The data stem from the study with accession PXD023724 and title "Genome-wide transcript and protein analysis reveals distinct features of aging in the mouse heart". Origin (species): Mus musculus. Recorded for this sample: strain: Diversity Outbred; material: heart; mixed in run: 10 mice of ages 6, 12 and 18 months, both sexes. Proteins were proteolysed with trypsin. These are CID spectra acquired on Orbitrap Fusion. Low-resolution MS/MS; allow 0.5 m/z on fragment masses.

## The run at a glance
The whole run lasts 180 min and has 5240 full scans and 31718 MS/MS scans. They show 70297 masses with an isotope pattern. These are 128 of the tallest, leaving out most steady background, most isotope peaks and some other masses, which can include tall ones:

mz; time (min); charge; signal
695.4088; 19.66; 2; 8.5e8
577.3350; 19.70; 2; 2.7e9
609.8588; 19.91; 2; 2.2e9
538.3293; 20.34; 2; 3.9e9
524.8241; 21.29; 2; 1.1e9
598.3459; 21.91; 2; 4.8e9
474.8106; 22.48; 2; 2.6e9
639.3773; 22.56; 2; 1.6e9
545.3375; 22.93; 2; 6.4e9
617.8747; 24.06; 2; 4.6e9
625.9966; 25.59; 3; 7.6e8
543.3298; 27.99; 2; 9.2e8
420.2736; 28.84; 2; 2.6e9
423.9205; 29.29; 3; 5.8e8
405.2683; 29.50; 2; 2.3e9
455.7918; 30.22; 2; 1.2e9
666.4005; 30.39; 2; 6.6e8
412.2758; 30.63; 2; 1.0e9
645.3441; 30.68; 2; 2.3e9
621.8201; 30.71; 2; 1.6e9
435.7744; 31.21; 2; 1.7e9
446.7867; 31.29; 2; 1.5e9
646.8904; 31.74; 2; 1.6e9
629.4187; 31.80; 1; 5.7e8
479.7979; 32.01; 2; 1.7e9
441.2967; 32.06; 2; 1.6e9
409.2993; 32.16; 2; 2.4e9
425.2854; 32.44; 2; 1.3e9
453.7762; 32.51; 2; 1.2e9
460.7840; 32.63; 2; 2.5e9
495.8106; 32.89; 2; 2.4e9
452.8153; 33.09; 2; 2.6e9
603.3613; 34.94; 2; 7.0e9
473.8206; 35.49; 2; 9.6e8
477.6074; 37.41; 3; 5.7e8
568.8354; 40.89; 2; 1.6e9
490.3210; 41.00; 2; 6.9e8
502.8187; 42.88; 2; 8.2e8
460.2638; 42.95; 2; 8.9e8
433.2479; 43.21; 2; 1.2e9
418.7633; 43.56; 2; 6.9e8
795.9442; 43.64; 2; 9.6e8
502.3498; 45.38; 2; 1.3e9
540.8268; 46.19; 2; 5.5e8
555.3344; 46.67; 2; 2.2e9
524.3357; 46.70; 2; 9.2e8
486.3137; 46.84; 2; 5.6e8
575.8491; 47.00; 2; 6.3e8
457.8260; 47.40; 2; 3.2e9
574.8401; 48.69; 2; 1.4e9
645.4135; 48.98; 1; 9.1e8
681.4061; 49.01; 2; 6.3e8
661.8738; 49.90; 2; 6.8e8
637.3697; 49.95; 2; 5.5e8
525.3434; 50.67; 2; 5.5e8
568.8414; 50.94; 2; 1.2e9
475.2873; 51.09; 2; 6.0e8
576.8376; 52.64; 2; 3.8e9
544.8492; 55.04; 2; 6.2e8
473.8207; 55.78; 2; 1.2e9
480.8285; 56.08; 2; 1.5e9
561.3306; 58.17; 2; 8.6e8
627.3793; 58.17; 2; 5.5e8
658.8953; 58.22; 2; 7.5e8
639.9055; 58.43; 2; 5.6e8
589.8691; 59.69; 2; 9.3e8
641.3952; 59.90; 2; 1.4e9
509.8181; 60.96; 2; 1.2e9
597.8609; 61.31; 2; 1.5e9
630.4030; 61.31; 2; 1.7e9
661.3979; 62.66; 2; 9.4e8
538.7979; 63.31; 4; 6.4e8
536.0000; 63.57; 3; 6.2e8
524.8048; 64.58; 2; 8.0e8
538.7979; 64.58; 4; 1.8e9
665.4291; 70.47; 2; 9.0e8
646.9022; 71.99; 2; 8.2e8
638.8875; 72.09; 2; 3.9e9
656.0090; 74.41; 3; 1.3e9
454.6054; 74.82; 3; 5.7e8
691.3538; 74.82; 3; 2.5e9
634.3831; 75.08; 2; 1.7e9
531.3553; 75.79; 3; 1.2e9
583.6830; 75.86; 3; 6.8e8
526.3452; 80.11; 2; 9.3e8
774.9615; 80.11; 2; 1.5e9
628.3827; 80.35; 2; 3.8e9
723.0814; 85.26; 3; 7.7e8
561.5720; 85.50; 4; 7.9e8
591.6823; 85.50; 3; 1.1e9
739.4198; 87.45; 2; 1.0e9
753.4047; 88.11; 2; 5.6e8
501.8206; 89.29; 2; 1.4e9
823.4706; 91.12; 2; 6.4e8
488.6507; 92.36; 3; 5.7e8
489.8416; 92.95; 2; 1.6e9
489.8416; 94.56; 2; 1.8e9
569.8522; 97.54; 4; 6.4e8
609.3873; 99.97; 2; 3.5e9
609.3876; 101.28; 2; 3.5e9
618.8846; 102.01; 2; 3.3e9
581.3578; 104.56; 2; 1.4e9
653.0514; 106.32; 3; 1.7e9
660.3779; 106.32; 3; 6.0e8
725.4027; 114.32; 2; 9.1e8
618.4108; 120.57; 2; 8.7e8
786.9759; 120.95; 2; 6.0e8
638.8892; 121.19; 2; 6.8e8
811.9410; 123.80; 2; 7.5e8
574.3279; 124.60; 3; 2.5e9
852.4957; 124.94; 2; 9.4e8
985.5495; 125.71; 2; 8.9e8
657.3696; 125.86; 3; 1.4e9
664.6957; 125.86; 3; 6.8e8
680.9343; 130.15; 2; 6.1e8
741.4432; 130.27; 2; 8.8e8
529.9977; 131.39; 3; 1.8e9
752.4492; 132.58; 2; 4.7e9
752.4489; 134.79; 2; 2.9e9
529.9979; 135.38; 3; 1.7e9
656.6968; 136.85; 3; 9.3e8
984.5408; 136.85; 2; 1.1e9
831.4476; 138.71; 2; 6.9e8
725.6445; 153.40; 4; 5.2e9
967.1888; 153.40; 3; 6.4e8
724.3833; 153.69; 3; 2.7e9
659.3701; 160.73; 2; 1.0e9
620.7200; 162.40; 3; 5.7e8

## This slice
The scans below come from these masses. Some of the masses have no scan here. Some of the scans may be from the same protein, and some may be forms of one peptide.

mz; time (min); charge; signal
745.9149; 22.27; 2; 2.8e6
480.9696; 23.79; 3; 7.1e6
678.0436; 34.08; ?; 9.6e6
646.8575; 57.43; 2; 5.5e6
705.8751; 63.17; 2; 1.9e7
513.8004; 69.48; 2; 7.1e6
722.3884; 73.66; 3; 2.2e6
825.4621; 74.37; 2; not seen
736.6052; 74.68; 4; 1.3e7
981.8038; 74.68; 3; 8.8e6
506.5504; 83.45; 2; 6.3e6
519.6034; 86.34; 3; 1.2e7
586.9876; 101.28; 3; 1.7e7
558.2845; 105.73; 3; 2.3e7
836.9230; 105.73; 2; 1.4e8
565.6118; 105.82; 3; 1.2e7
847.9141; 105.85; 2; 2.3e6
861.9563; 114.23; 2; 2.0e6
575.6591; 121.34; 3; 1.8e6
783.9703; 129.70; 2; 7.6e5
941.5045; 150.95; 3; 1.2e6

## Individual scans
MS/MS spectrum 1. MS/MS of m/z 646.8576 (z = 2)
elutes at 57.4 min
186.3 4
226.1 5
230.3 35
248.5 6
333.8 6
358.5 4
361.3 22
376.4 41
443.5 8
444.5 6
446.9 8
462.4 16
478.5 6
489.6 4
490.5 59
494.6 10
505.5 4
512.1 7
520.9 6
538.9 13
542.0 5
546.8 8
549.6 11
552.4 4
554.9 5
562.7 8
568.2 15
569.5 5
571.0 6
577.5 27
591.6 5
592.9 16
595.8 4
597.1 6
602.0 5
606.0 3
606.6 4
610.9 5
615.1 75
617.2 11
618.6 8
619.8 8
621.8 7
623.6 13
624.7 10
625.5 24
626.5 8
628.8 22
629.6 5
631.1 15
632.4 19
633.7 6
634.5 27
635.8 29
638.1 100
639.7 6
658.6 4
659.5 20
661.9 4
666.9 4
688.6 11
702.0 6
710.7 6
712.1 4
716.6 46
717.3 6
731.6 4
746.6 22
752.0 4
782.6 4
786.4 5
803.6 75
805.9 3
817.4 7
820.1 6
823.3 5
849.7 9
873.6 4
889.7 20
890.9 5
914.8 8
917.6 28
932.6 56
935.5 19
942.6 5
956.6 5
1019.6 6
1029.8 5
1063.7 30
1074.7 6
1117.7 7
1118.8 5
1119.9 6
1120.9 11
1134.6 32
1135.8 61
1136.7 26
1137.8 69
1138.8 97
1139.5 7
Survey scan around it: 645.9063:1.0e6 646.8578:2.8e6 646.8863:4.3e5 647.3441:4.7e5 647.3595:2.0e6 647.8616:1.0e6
Sequences that fit:
* (tmt)-MESGPWK(tmt) 0.98
From: Small ribosomal subunit protein mS39 (Ptcd3, Q14C51)
Identified fragments: 358.5 = y1-H2O+ | 361.3 = b1+ | 376.4 = y1+ | 462.4 = a2+ | 490.5 = b2+ | 549.6 = a3+ | 577.5 = b3+ | 634.5 = b4+ | 638.1 = precursor-H2O++ | 659.5 = y3+ | 716.6 = y4+ | 731.6 = b5+ | 803.6 = y5+ | 917.6 = b6+ | 932.6 = y6+

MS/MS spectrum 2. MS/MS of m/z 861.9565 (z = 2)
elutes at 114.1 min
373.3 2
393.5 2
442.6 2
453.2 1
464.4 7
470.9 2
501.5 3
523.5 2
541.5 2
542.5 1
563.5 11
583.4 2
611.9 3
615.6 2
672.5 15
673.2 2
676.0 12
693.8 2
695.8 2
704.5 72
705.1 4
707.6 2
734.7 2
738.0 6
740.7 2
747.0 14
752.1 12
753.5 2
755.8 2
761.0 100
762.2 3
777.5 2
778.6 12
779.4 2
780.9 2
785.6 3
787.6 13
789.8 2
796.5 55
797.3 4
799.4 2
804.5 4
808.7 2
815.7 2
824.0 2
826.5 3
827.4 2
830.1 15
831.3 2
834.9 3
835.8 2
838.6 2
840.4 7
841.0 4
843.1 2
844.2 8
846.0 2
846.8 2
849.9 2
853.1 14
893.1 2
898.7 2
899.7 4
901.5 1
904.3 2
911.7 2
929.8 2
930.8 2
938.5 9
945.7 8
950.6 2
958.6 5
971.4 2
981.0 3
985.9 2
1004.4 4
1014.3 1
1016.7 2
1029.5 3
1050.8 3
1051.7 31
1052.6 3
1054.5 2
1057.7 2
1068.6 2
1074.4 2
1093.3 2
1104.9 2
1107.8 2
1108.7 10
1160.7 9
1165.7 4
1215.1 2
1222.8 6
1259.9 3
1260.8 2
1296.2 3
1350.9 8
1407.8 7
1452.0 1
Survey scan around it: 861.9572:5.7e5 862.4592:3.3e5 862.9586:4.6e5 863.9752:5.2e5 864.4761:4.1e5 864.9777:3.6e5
Sequences that fit:
* (tmt)-YAVGSAC(cam)IGGGQGIAL 0.99
From: 3-ketoacyl-CoA thiolase, mitochondrial (Acaa2, Q8BWT1)
Identified fragments: 393.5 = b1+ | 464.4 = b2+ | 501.5 = y5+ | 541.5 = y6-NH3+ | 563.5 = b3+ | 615.6 = y7+ | 672.5 = y8+ | 707.6 = b5+ | 778.6 = b6+ | 779.4 = b6+ isotope | 785.6 = y9+ | 853.1 = precursor-H2O++ | 938.5 = b7+ | 945.7 = y10+ | 1051.7 = b8+ | 1052.6 = b8+ isotope | 1108.7 = b9+ | 1160.7 = y13+ | 1165.7 = b10+ | 1222.8 = b11+ | 1259.9 = y14+ | 1260.8 = y14+ isotope | 1350.9 = b12+ | 1407.8 = b13+

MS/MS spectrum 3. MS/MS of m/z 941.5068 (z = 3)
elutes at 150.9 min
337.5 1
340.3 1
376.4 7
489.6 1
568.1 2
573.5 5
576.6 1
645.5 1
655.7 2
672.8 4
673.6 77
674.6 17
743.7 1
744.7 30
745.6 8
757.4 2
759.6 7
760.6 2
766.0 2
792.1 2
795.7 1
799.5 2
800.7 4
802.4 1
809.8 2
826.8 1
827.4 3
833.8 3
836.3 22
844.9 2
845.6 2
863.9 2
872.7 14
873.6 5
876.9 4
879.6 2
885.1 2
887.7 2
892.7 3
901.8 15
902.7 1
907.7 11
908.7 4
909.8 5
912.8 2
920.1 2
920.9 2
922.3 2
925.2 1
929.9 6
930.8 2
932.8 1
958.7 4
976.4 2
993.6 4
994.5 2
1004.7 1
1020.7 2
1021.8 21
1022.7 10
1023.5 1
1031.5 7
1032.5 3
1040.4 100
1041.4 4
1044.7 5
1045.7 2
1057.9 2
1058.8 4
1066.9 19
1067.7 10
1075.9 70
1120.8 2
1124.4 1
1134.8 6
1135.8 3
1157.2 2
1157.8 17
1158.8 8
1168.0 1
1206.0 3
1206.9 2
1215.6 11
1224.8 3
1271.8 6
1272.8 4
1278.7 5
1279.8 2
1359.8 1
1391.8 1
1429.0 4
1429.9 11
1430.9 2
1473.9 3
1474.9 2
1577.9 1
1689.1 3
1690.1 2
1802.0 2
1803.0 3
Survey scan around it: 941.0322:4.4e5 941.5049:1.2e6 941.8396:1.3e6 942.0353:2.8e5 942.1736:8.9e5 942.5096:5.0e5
Sequences that fit:
* (tmt)-TLEWIGDINSDGSAINYAPSIK(tmt) 0.99
From: Immunoglobulin heavy variable 11-1 (Ighv11-1, A0A075B5R6)
Identified fragments: 376.4 = y1+ | 573.5 = b3+ | 673.6 = y4+ | 674.6 = y4+ isotope | 744.7 = y5+ | 745.6 = y5+ isotope | 759.6 = b4+ | 760.6 = b4+ isotope | 766.0 = b12++ | 800.7 = b13-H2O++ | 833.8 = y14++ | 836.3 = b14-H2O++ | 872.7 = b5+ | 873.6 = b5+ isotope | 892.7 = b15-H2O++ | 901.8 = b15++ | 907.7 = y6+ | 908.7 = y6+ isotope | 958.7 = b16++ | 1021.8 = y7+ | 1022.7 = y7+ isotope | 1040.4 = b17++ | 1044.7 = b7+ | 1045.7 = b7+ isotope | 1066.9 = b18-H2O++ | 1075.9 = b18++ | 1134.8 = y8+ | 1135.8 = y8+ isotope | 1157.8 = b8+ | 1158.8 = b8+ isotope | 1206.0 = y9+ | 1206.9 = y9+ isotope | 1215.6 = b21-H2O++ | 1271.8 = b9+ | 1272.8 = b9+ isotope | 1473.9 = b11+ | 1474.9 = b11+ isotope | 1689.1 = b14+ | 1690.1 = b14+ isotope | 1802.0 = b15+ | 1803.0 = b15+ isotope

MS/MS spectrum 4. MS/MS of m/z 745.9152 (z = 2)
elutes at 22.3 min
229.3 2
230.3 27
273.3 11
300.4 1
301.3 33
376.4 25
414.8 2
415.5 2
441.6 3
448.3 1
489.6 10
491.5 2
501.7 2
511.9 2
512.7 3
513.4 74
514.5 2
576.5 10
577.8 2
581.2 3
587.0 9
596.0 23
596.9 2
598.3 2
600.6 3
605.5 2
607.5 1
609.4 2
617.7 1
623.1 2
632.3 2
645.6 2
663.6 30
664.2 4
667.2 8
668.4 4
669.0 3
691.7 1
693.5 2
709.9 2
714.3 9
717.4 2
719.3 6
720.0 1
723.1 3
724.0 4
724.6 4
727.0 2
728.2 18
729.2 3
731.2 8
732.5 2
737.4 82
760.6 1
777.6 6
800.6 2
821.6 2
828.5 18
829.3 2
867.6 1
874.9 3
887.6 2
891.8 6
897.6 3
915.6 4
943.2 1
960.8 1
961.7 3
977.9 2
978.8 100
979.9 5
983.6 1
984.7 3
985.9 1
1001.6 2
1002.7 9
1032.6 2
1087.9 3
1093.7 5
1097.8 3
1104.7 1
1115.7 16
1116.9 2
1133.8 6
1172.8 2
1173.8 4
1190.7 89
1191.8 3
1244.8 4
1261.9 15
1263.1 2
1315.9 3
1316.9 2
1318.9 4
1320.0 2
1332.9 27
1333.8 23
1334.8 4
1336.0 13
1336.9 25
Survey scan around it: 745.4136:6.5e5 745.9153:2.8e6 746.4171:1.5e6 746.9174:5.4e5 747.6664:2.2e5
Sequences that fit:
* (tmt)-APN(deam)SNNSSIK(tmt) 0.98
From: Mitochondrial inner membrane protein OXA1L (Oxa1l, Q8BGA9)
Identified fragments: 273.3 = a1+ | 301.3 = b1+ | 376.4 = y1+ | 489.6 = y2+ | 513.4 = b3+ | 514.5 = b3+ isotope | 576.5 = y3+ | 587.0 = y9-H2O++ | 596.0 = y9++ | 645.6 = y4-H2O+ | 663.6 = y4+ | 737.4 = precursor-H2O++ | 777.6 = y5+ | 828.5 = b6+ | 829.3 = b6+ isotope | 887.6 = a7+ | 897.6 = b7-H2O+ | 915.6 = b7+ | 961.7 = y7-NH3+ | 978.8 = y7+ | 979.9 = y7+ isotope | 984.7 = b8-H2O+ | 985.9 = b8-H2O+ isotope | 1002.7 = b8+ | 1093.7 = y8+ | 1097.8 = b9-H2O+ | 1115.7 = b9+ | 1116.9 = b9+ isotope | 1172.8 = y9-H2O+ | 1190.7 = y9+ | 1191.8 = y9+ isotope

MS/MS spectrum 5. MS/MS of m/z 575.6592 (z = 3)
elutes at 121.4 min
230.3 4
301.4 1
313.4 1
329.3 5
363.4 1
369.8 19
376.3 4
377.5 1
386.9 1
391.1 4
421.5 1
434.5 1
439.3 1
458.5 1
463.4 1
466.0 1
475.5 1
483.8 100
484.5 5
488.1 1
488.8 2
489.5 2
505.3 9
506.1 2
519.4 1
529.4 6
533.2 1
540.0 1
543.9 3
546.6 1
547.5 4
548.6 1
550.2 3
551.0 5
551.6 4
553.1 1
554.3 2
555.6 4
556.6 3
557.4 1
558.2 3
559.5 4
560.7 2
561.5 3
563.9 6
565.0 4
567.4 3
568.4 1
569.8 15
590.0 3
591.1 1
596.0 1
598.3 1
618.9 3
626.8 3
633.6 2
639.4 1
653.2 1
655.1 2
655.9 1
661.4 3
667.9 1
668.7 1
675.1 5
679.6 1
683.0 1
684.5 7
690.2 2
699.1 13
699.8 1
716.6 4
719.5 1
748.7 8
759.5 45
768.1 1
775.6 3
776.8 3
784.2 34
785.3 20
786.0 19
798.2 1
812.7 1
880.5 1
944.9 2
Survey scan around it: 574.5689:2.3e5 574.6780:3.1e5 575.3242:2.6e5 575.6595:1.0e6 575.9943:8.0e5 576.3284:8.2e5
Sequences that fit:
* (tmt)-VSMPDVELNLK(tmt), carrying a sodium ion in place of a proton (+21.982 Da) at an undetermined site 0.90
From: AHNAK nucleoprotein (Ahnak, E9Q616)
Identified fragments: 329.3 = b1+ | 376.3 = y1+ | 377.5 = y1+ isotope | 483.8 = y6++ | 505.3 = b7++ | 529.4 = b3-H2O+ | 547.5 = b3+ | 548.6 = b3+ isotope | 569.8 = precursor-H2O+++ | 590.0 = y8++ | 618.9 = b9++ | 699.1 = y10++ | 716.6 = y4+ | 759.5 = b5+

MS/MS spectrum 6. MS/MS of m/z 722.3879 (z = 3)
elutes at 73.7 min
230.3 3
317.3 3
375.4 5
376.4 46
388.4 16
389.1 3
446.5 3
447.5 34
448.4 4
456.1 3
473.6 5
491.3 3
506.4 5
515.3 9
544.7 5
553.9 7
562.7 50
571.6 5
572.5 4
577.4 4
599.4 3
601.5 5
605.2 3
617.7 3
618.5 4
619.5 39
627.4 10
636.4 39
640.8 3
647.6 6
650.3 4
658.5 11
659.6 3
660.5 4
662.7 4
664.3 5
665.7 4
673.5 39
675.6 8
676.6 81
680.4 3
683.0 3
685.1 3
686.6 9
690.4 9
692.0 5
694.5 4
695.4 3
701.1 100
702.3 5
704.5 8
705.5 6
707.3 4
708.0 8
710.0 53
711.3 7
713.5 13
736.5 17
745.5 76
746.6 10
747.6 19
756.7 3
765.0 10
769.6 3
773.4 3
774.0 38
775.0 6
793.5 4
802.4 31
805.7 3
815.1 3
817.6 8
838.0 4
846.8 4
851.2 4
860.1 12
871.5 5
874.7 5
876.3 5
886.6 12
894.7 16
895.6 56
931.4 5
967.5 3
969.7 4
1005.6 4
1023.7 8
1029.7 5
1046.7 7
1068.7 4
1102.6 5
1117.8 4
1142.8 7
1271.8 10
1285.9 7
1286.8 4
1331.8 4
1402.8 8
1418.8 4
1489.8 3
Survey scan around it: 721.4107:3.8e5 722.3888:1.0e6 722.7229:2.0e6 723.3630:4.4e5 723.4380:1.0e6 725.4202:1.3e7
Sequences that fit:
* (tmt)-SAPSTPTGTLEFAGGDAK(tmt) 0.99
From: AHNAK nucleoprotein (Ahnak, E9Q616)
Identified fragments: 317.3 = b1+ | 376.4 = y1+ | 388.4 = b2+ | 447.5 = y2+ | 448.4 = y2+ isotope | 515.3 = b9++ | 601.5 = y4-H2O+ | 619.5 = y4+ | 627.4 = b11-H2O++ | 636.4 = b11++ | 658.5 = y5-H2O+ | 673.5 = b5+ | 676.6 = y5+ | 701.1 = b12-H2O++ | 710.0 = b12++ | 736.5 = b13-H2O++ | 745.5 = b13++ | 747.6 = y6+ | 765.0 = b14-H2O++ | 774.0 = b14++ | 802.4 = b15++ | 860.1 = b16++ | 871.5 = b7+ | 886.6 = b17-H2O++ | 894.7 = y7+ | 895.6 = b17++ | 1023.7 = y8+ | 1029.7 = b9+ | 1142.8 = b10+ | 1271.8 = b11+ | 1418.8 = b12+ | 1489.8 = b13+

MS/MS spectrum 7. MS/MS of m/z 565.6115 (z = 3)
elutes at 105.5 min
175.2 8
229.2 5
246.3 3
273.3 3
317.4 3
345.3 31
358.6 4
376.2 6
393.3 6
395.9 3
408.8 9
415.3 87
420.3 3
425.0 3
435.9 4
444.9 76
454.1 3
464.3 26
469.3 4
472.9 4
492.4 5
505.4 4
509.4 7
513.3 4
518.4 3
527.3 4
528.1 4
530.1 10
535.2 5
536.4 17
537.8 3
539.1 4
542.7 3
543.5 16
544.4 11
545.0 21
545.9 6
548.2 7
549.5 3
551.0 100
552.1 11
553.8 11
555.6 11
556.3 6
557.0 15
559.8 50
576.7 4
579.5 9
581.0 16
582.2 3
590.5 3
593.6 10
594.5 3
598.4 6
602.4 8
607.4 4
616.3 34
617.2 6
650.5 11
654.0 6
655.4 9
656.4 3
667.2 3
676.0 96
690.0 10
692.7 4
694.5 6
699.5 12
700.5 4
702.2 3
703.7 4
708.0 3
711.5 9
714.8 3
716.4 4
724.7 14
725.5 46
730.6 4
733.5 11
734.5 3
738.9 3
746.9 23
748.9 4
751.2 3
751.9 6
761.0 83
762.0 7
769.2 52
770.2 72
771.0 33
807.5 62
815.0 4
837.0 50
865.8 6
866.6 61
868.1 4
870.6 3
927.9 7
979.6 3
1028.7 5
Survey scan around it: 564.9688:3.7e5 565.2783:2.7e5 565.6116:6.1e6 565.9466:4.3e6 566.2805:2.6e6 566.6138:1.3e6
Sequences that fit:
* (tmt)-DFSATDLTEFAAR and a sodium ion in place of a proton (+21.982 Da), position not fixed by the fragments 0.90
From: 3-ketoacyl-CoA thiolase, mitochondrial (Acaa2, Q8BWT1)
Identified fragments: 175.2 = y1+ | 246.3 = y2+ | 345.3 = b1+ | 415.3 = y7++ | 464.3 = y4+ or a2+ | 472.9 = y8++ | 492.4 = b2+ | 559.8 = precursor-H2O+++ | 579.5 = b3+ | 593.6 = y11-H2O++ | 602.4 = y11++ | 616.3 = b9++ | 650.5 = b4+ | 676.0 = y12++ | 690.0 = b10++ | 725.5 = b11++ | 733.5 = b5-H2O+ | 734.5 = b5-H2O+ isotope | 761.0 = b12++ | 866.6 = b6+ | 979.6 = b7+

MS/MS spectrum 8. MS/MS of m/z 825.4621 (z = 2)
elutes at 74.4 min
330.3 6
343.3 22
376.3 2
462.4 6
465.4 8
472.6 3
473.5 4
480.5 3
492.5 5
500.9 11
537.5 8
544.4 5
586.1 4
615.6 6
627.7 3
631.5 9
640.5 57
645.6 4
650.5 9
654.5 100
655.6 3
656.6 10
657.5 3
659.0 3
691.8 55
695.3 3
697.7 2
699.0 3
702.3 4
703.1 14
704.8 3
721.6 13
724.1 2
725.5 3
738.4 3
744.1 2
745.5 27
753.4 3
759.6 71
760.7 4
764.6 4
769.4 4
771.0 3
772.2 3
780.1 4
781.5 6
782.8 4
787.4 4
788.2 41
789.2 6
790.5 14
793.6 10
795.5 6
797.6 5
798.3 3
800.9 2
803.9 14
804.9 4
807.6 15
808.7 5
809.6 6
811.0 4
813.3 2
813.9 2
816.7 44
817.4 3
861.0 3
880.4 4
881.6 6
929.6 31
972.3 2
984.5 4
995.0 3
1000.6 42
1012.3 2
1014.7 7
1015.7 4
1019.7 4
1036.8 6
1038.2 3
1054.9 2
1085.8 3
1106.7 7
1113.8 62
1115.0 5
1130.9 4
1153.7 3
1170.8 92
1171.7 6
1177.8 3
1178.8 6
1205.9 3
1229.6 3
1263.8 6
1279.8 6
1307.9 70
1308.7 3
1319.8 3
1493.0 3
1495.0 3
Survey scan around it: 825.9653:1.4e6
Sequences that fit:
* (tmt)-TNVSGGAIALGHPLGG 0.99
From: 3-ketoacyl-CoA thiolase, mitochondrial (Acaa2, Q8BWT1)
Identified fragments: 343.3 = y4+ | 462.4 = y5-H2O+ | 480.5 = y5+ | 537.5 = y6+ | 544.4 = b3+ | 631.5 = b4+ | 650.5 = y7+ | 654.5 = b12++ | 703.1 = b13++ | 721.6 = y8+ | 745.5 = b6+ | 759.6 = b14++ | 788.2 = b15++ | 816.7 = precursor-H2O++ | 929.6 = b8+ | 1000.6 = b9+ | 1019.7 = y12+ | 1085.8 = a10+ | 1106.7 = y13+ | 1113.8 = b10+ | 1115.0 = b10+ isotope | 1153.7 = b11-NH3+ | 1170.8 = b11+ | 1171.7 = b11+ isotope | 1205.9 = y14+ | 1307.9 = b12+ | 1308.7 = b12+ isotope | 1319.8 = y15+

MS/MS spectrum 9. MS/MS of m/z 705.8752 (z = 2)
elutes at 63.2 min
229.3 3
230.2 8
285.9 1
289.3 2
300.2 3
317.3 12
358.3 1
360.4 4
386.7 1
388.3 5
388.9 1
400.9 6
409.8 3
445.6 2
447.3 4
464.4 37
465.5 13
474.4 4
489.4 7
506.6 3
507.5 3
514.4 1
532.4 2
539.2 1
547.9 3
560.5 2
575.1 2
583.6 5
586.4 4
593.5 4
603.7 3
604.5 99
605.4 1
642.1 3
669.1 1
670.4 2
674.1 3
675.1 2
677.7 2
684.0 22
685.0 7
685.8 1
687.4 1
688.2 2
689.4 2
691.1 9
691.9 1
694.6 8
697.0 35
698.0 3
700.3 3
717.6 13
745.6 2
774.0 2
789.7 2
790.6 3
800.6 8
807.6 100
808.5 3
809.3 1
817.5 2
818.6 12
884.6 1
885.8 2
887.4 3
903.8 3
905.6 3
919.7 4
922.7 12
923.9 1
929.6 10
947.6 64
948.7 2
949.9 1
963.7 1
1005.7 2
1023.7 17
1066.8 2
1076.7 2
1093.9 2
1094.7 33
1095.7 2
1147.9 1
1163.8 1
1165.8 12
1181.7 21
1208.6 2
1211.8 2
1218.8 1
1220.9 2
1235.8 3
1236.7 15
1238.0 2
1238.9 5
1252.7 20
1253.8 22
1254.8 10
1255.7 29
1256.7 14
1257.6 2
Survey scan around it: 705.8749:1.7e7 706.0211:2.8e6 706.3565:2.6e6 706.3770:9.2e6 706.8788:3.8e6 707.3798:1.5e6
Sequences that fit:
* (tmt)-SATDLTEFAAR 0.99
From: 3-ketoacyl-CoA thiolase, mitochondrial (Acaa2, Q8BWT1)
Identified fragments: 229.3 = y2-NH3+ | 289.3 = a1+ | 300.2 = y3-NH3+ | 317.3 = y3+ or b1+ | 360.4 = a2+ | 388.3 = b2+ | 464.4 = y4+ | 465.5 = y4+ isotope | 489.4 = b3+ | 547.9 = y10++ | 586.4 = b4-H2O+ | 593.5 = y5+ | 604.5 = b4+ | 605.4 = b4+ isotope | 694.6 = y6+ | 697.0 = precursor-H2O++ | 717.6 = b5+ | 800.6 = b6-H2O+ | 807.6 = y7+ | 808.5 = y7+ isotope | 818.6 = b6+ | 905.6 = y8-NH3+ | 919.7 = a7+ | 922.7 = y8+ | 923.9 = y8+ isotope | 929.6 = b7-H2O+ | 947.6 = b7+ | 948.7 = b7+ isotope | 1005.7 = y9-H2O+ | 1023.7 = y9+ | 1094.7 = y10+ | 1095.7 = y10+ isotope | 1165.8 = b9+ | 1236.7 = b10+

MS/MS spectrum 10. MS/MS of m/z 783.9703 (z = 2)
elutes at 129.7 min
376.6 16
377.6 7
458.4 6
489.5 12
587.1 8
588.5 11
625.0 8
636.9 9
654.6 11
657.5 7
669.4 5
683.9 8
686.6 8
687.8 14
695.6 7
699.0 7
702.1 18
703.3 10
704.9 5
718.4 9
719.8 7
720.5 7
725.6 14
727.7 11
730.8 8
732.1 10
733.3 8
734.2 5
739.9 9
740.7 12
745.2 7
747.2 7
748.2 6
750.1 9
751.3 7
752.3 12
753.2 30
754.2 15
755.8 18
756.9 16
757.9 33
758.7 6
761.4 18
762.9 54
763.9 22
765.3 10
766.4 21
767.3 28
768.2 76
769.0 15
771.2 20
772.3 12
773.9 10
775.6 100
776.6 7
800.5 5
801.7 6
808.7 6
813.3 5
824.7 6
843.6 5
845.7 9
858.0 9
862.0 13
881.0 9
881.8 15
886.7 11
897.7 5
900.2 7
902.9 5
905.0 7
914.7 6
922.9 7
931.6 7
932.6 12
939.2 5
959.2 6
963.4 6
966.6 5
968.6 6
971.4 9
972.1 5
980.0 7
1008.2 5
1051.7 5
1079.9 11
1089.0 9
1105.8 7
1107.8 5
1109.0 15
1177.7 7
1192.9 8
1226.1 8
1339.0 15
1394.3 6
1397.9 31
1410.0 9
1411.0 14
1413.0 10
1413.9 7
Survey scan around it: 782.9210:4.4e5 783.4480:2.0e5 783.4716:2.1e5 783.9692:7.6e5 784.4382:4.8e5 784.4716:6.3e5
Sequences that fit:
* (tmt)-TEQVIMFLK(tmt) 0.99
From: Serine/threonine-protein phosphatase 6 regulatory subunit 2 (Ppp6r2, Q8R3Q2)
Identified fragments: 376.6 = y1+ | 489.5 = y2+ | 588.5 = b3+ | 636.9 = y3+ | 687.8 = b4+ | 881.0 = y5+ | 914.7 = b6-NH3+ | 1107.8 = y7+

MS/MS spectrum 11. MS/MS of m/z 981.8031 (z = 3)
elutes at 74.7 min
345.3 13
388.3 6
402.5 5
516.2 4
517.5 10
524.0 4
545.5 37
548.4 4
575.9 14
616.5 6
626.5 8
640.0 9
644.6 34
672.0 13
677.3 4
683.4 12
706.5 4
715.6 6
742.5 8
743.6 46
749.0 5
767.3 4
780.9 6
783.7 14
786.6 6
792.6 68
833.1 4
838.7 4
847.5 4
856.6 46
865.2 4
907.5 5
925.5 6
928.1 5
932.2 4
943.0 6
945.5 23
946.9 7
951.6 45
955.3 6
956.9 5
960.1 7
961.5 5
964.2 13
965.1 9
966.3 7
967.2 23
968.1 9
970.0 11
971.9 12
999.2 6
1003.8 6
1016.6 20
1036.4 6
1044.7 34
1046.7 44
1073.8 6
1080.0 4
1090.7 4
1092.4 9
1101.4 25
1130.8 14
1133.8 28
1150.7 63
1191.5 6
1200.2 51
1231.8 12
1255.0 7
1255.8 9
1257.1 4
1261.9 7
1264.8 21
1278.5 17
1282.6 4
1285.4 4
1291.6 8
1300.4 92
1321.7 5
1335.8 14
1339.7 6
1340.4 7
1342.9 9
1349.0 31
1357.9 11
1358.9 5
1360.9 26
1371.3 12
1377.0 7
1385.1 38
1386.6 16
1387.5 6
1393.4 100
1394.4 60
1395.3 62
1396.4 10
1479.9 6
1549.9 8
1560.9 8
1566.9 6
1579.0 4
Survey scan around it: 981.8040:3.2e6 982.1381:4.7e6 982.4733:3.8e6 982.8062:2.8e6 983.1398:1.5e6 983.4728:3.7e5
Sequences that fit:
* (tmt)-DAEVVLC(cam)GGTESMSQSPYC(cam)VRNVR 0.99
From: 3-ketoacyl-CoA thiolase, mitochondrial (Acaa2, Q8BWT1)
Identified fragments: 345.3 = b1+ | 402.5 = y6++ | 517.5 = a3+ | 545.5 = b3+ | 575.9 = y9++ | 640.0 = y10++ | 644.6 = b4+ | 683.4 = y11++ | 743.6 = b5+ | 749.0 = y12++ | 783.7 = y13-H2O++ | 786.6 = y6-NH3+ | 792.6 = y13++ | 856.6 = b6+ | 907.5 = y15++ | 1016.6 = b7+ | 1044.7 = y18++ | 1073.8 = b8+ | 1092.4 = y19-H2O++ | 1101.4 = y19++ | 1130.8 = b9+ | 1133.8 = y9-NH3+ | 1150.7 = y9+ | 1200.2 = y21++ | 1231.8 = b10+ | 1255.8 = y22-H2O++ | 1261.9 = y10-NH3+ | 1264.8 = y22++ | 1278.5 = b21++ or y10+ | 1300.4 = y23++ | 1335.8 = b22++ | 1342.9 = b11-H2O+ | 1360.9 = b11+ | 1385.1 = b23++ | 1579.0 = b13+

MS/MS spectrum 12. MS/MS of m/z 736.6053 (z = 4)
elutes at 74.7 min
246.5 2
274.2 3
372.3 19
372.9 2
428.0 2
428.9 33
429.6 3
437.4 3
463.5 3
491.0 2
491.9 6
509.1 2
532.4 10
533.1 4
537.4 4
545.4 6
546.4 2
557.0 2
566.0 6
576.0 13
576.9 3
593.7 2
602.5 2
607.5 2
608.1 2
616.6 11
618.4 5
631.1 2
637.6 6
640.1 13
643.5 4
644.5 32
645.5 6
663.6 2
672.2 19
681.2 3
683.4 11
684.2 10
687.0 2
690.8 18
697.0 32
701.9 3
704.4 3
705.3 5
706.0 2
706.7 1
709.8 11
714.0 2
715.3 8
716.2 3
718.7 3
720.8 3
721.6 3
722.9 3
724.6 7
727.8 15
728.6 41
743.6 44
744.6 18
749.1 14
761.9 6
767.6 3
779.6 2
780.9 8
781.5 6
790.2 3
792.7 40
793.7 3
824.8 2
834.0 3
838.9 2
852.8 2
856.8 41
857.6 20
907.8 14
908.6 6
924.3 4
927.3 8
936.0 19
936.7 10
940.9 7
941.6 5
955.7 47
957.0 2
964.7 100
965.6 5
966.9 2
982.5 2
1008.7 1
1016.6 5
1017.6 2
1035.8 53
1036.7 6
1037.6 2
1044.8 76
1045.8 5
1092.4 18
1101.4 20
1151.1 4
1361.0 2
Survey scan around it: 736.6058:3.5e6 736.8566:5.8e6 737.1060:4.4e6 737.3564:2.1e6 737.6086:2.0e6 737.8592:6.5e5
Same neutral mass as scan 11, at another charge and at about the same time. Recurring here: that scan's y9++, y10++, y11++, y12++, y13++, y15++, y18++ and y19++.
Sequences that fit:
* (tmt)-DAEVVLC(cam)GGTESMSQSPYC(cam)VRNVR 0.99
From: 3-ketoacyl-CoA thiolase, mitochondrial (Acaa2, Q8BWT1)
Identified fragments: 274.2 = y2+ | 372.3 = b5++ | 428.9 = b6++ | 532.4 = y8++ | 545.4 = b3+ | 546.4 = b3+ isotope | 576.0 = y9++ | 616.6 = a4+ or b10++ | 640.1 = y10++ | 643.5 = y5+ | 644.5 = b4+ | 645.5 = b4+ isotope | 683.4 = y11++ | 697.0 = y18+++ | 724.6 = b12++ | 743.6 = b5+ | 744.6 = b5+ isotope | 749.1 = y12++ | 780.9 = b13-H2O++ | 790.2 = b13++ | 792.7 = y13++ | 856.8 = b6+ | 907.8 = y15++ | 936.0 = y16++ | 955.7 = y17-H2O++ | 964.7 = y17++ | 1016.6 = b7+ | 1017.6 = b7+ isotope | 1044.8 = y18++ | 1092.4 = y19-H2O++ | 1101.4 = y19++

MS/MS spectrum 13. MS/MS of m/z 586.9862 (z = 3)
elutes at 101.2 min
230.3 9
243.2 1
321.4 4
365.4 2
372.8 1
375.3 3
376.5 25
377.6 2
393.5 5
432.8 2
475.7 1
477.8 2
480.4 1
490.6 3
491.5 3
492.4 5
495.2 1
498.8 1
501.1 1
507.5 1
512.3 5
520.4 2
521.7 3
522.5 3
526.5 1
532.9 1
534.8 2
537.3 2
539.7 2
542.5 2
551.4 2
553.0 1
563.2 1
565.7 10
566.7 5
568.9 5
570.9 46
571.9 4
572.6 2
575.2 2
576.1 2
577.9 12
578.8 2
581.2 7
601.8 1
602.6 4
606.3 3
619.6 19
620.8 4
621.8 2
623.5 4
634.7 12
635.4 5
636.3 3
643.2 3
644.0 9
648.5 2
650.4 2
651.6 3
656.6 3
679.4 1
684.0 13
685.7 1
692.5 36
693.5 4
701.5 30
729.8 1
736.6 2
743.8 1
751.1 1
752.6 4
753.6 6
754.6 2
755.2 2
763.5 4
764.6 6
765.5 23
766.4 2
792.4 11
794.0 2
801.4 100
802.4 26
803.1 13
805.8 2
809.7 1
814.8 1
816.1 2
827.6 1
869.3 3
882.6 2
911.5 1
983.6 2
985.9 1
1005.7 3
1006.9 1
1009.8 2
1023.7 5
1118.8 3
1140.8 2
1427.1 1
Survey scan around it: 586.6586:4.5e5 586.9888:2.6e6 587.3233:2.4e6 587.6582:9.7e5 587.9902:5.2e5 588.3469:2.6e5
Sequences that fit:
* (tmt)-YVMLPVADQDK(tmt) + a sodium ion in place of a proton (+21.982 Da) (site open) 0.90
From: Haptoglobin (Hp, Q61646)
Identified fragments: 376.5 = y1+ | 377.6 = y1+ isotope | 393.5 = b1+ | 491.5 = y2+ | 492.4 = b2+ | 512.3 = y7++ | 568.9 = y8++ | 570.9 = b8++ | 619.6 = y3+ | 623.5 = b3+ | 634.7 = y9++ | 684.0 = y10++ | 692.5 = b10++ | 736.6 = b4+ | 1023.7 = y7+ | 1118.8 = y8-H2O+

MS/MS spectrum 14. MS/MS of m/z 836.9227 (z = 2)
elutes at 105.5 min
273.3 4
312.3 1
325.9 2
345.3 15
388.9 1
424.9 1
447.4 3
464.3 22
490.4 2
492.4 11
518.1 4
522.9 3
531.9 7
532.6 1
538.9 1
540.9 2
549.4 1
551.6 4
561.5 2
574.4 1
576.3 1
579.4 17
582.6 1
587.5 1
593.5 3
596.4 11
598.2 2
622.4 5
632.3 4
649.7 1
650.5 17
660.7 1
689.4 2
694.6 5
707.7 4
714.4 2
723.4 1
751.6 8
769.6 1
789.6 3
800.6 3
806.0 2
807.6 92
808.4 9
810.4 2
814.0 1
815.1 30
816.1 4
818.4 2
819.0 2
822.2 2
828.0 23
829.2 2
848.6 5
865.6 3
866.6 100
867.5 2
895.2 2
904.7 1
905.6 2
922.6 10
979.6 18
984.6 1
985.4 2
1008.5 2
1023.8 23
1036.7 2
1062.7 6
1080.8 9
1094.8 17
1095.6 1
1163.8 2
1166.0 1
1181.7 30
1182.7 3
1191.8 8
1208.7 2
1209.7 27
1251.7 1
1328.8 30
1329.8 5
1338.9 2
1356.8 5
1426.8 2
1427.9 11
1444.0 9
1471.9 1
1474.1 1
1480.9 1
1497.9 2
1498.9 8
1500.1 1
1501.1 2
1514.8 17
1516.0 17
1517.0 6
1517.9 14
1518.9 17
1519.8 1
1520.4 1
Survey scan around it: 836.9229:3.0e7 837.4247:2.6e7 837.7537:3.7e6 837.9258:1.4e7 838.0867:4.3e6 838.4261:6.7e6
Relative to scan 7, this peptide measures about 21.98 Da lighter. The peaks in common include scan 7's b1+, b2+, b3+, b4+, b6+ and b7+.
Sequences that fit:
* (tmt)-DFSATDLTEFAAR 0.99
From: 3-ketoacyl-CoA thiolase, mitochondrial (Acaa2, Q8BWT1)
Identified fragments: 345.3 = b1+ | 447.4 = y4-NH3+ | 464.3 = y4+ or a2+ | 492.4 = b2+ | 551.6 = a3+ | 579.4 = b3+ | 593.5 = y5+ | 622.4 = a4+ | 632.3 = b4-H2O+ | 650.5 = b4+ | 694.6 = y6+ | 751.6 = b5+ | 789.6 = y7-H2O+ | 807.6 = y7+ | 808.4 = y7+ isotope | 828.0 = precursor-H2O++ | 848.6 = b6-H2O+ | 866.6 = b6+ | 867.5 = b6+ isotope | 905.6 = y8-NH3+ | 922.6 = y8+ | 979.6 = b7+ | 1023.8 = y9+ | 1062.7 = b8-H2O+ | 1080.8 = b8+ | 1094.8 = y10+ | 1095.6 = y10+ isotope | 1163.8 = y11-H2O+ | 1181.7 = y11+ | 1182.7 = y11+ isotope | 1191.8 = b9-H2O+ | 1209.7 = b9+ | 1328.8 = y12+ | 1329.8 = y12+ isotope | 1356.8 = b10+ | 1427.9 = b11+ | 1498.9 = b12+

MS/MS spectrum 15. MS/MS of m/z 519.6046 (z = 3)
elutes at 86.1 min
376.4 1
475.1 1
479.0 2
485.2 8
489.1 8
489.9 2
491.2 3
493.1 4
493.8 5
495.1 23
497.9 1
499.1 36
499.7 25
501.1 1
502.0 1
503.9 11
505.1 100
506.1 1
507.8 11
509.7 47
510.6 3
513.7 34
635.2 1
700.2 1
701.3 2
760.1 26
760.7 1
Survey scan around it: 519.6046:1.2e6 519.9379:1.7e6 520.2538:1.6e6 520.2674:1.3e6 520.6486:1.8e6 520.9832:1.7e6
Sequences that fit: no confident match

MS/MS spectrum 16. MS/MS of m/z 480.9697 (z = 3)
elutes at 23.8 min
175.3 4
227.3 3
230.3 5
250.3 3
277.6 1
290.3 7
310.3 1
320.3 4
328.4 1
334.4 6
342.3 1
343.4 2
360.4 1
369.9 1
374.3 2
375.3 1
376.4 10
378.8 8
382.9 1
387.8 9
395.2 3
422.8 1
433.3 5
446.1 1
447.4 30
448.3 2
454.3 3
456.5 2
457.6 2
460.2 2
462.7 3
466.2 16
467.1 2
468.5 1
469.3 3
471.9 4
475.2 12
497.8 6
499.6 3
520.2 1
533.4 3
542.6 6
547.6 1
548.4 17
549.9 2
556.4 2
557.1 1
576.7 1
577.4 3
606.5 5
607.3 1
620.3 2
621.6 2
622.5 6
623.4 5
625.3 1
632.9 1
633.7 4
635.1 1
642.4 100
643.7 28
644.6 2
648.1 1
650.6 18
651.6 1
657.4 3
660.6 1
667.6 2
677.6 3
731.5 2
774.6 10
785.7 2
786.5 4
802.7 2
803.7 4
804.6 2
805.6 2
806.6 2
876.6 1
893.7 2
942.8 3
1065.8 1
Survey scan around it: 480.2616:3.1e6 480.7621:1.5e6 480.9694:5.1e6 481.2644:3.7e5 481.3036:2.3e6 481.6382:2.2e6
Sequences that fit: no reliable match

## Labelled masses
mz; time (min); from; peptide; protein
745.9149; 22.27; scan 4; (tmt)-APN(deam)SNNSSIK(tmt); Oxa1l
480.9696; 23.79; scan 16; unlabelled; -
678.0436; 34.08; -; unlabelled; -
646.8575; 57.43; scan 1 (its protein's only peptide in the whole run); (tmt)-MESGPWK(tmt); Ptcd3 (rests on one peptide)
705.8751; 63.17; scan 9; (tmt)-SATDLTEFAAR; Acaa2
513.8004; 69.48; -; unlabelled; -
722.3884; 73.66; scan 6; (tmt)-SAPSTPTGTLEFAGGDAK(tmt); Ahnak
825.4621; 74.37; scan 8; (tmt)-TNVSGGAIALGHPLGG; Acaa2
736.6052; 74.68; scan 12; (tmt)-DAEVVLC(cam)GGTESMSQSPYC(cam)VRNVR; Acaa2
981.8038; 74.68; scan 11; (tmt)-DAEVVLC(cam)GGTESMSQSPYC(cam)VRNVR; Acaa2
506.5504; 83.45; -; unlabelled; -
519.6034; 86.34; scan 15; unlabelled; -
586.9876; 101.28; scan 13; (tmt)-YVMLPVADQDK(tmt), carrying a sodium ion in place of a proton (+21.982 Da) at an undetermined site; Hp
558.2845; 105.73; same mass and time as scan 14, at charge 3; (tmt)-DFSATDLTEFAAR; Acaa2
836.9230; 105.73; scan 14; (tmt)-DFSATDLTEFAAR; Acaa2
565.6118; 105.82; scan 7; (tmt)-DFSATDLTEFAAR + a sodium ion in place of a proton (+21.982 Da) (site open); Acaa2
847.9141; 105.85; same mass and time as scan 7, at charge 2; (tmt)-DFSATDLTEFAAR and a sodium ion in place of a proton (+21.982 Da), position not fixed by the fragments; Acaa2
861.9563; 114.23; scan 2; (tmt)-YAVGSAC(cam)IGGGQGIAL; Acaa2
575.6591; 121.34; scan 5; (tmt)-VSMPDVELNLK(tmt) with a sodium ion in place of a proton (+21.982 Da); the site is not settled; Ahnak
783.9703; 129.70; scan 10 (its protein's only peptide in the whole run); (tmt)-TEQVIMFLK(tmt); Ppp6r2 (rests on one peptide)
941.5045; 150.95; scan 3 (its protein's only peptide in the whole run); (tmt)-TLEWIGDINSDGSAINYAPSIK(tmt); Ighv11-1 (rests on one peptide)

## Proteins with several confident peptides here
- Scans 2, 7, 8, 9, 11, 12 and 14: 5 peptides of 3-ketoacyl-CoA thiolase, mitochondrial (Acaa2, Q8BWT1). These scans cover residues 26-38, 110-133, 341-356 and 376-391 of its 397 residues.
- Scans 5 and 6: 2 peptides of AHNAK nucleoprotein (Ahnak, E9Q616). These scans cover residues 3143-3153 and 5563-5580 of its 5656 residues.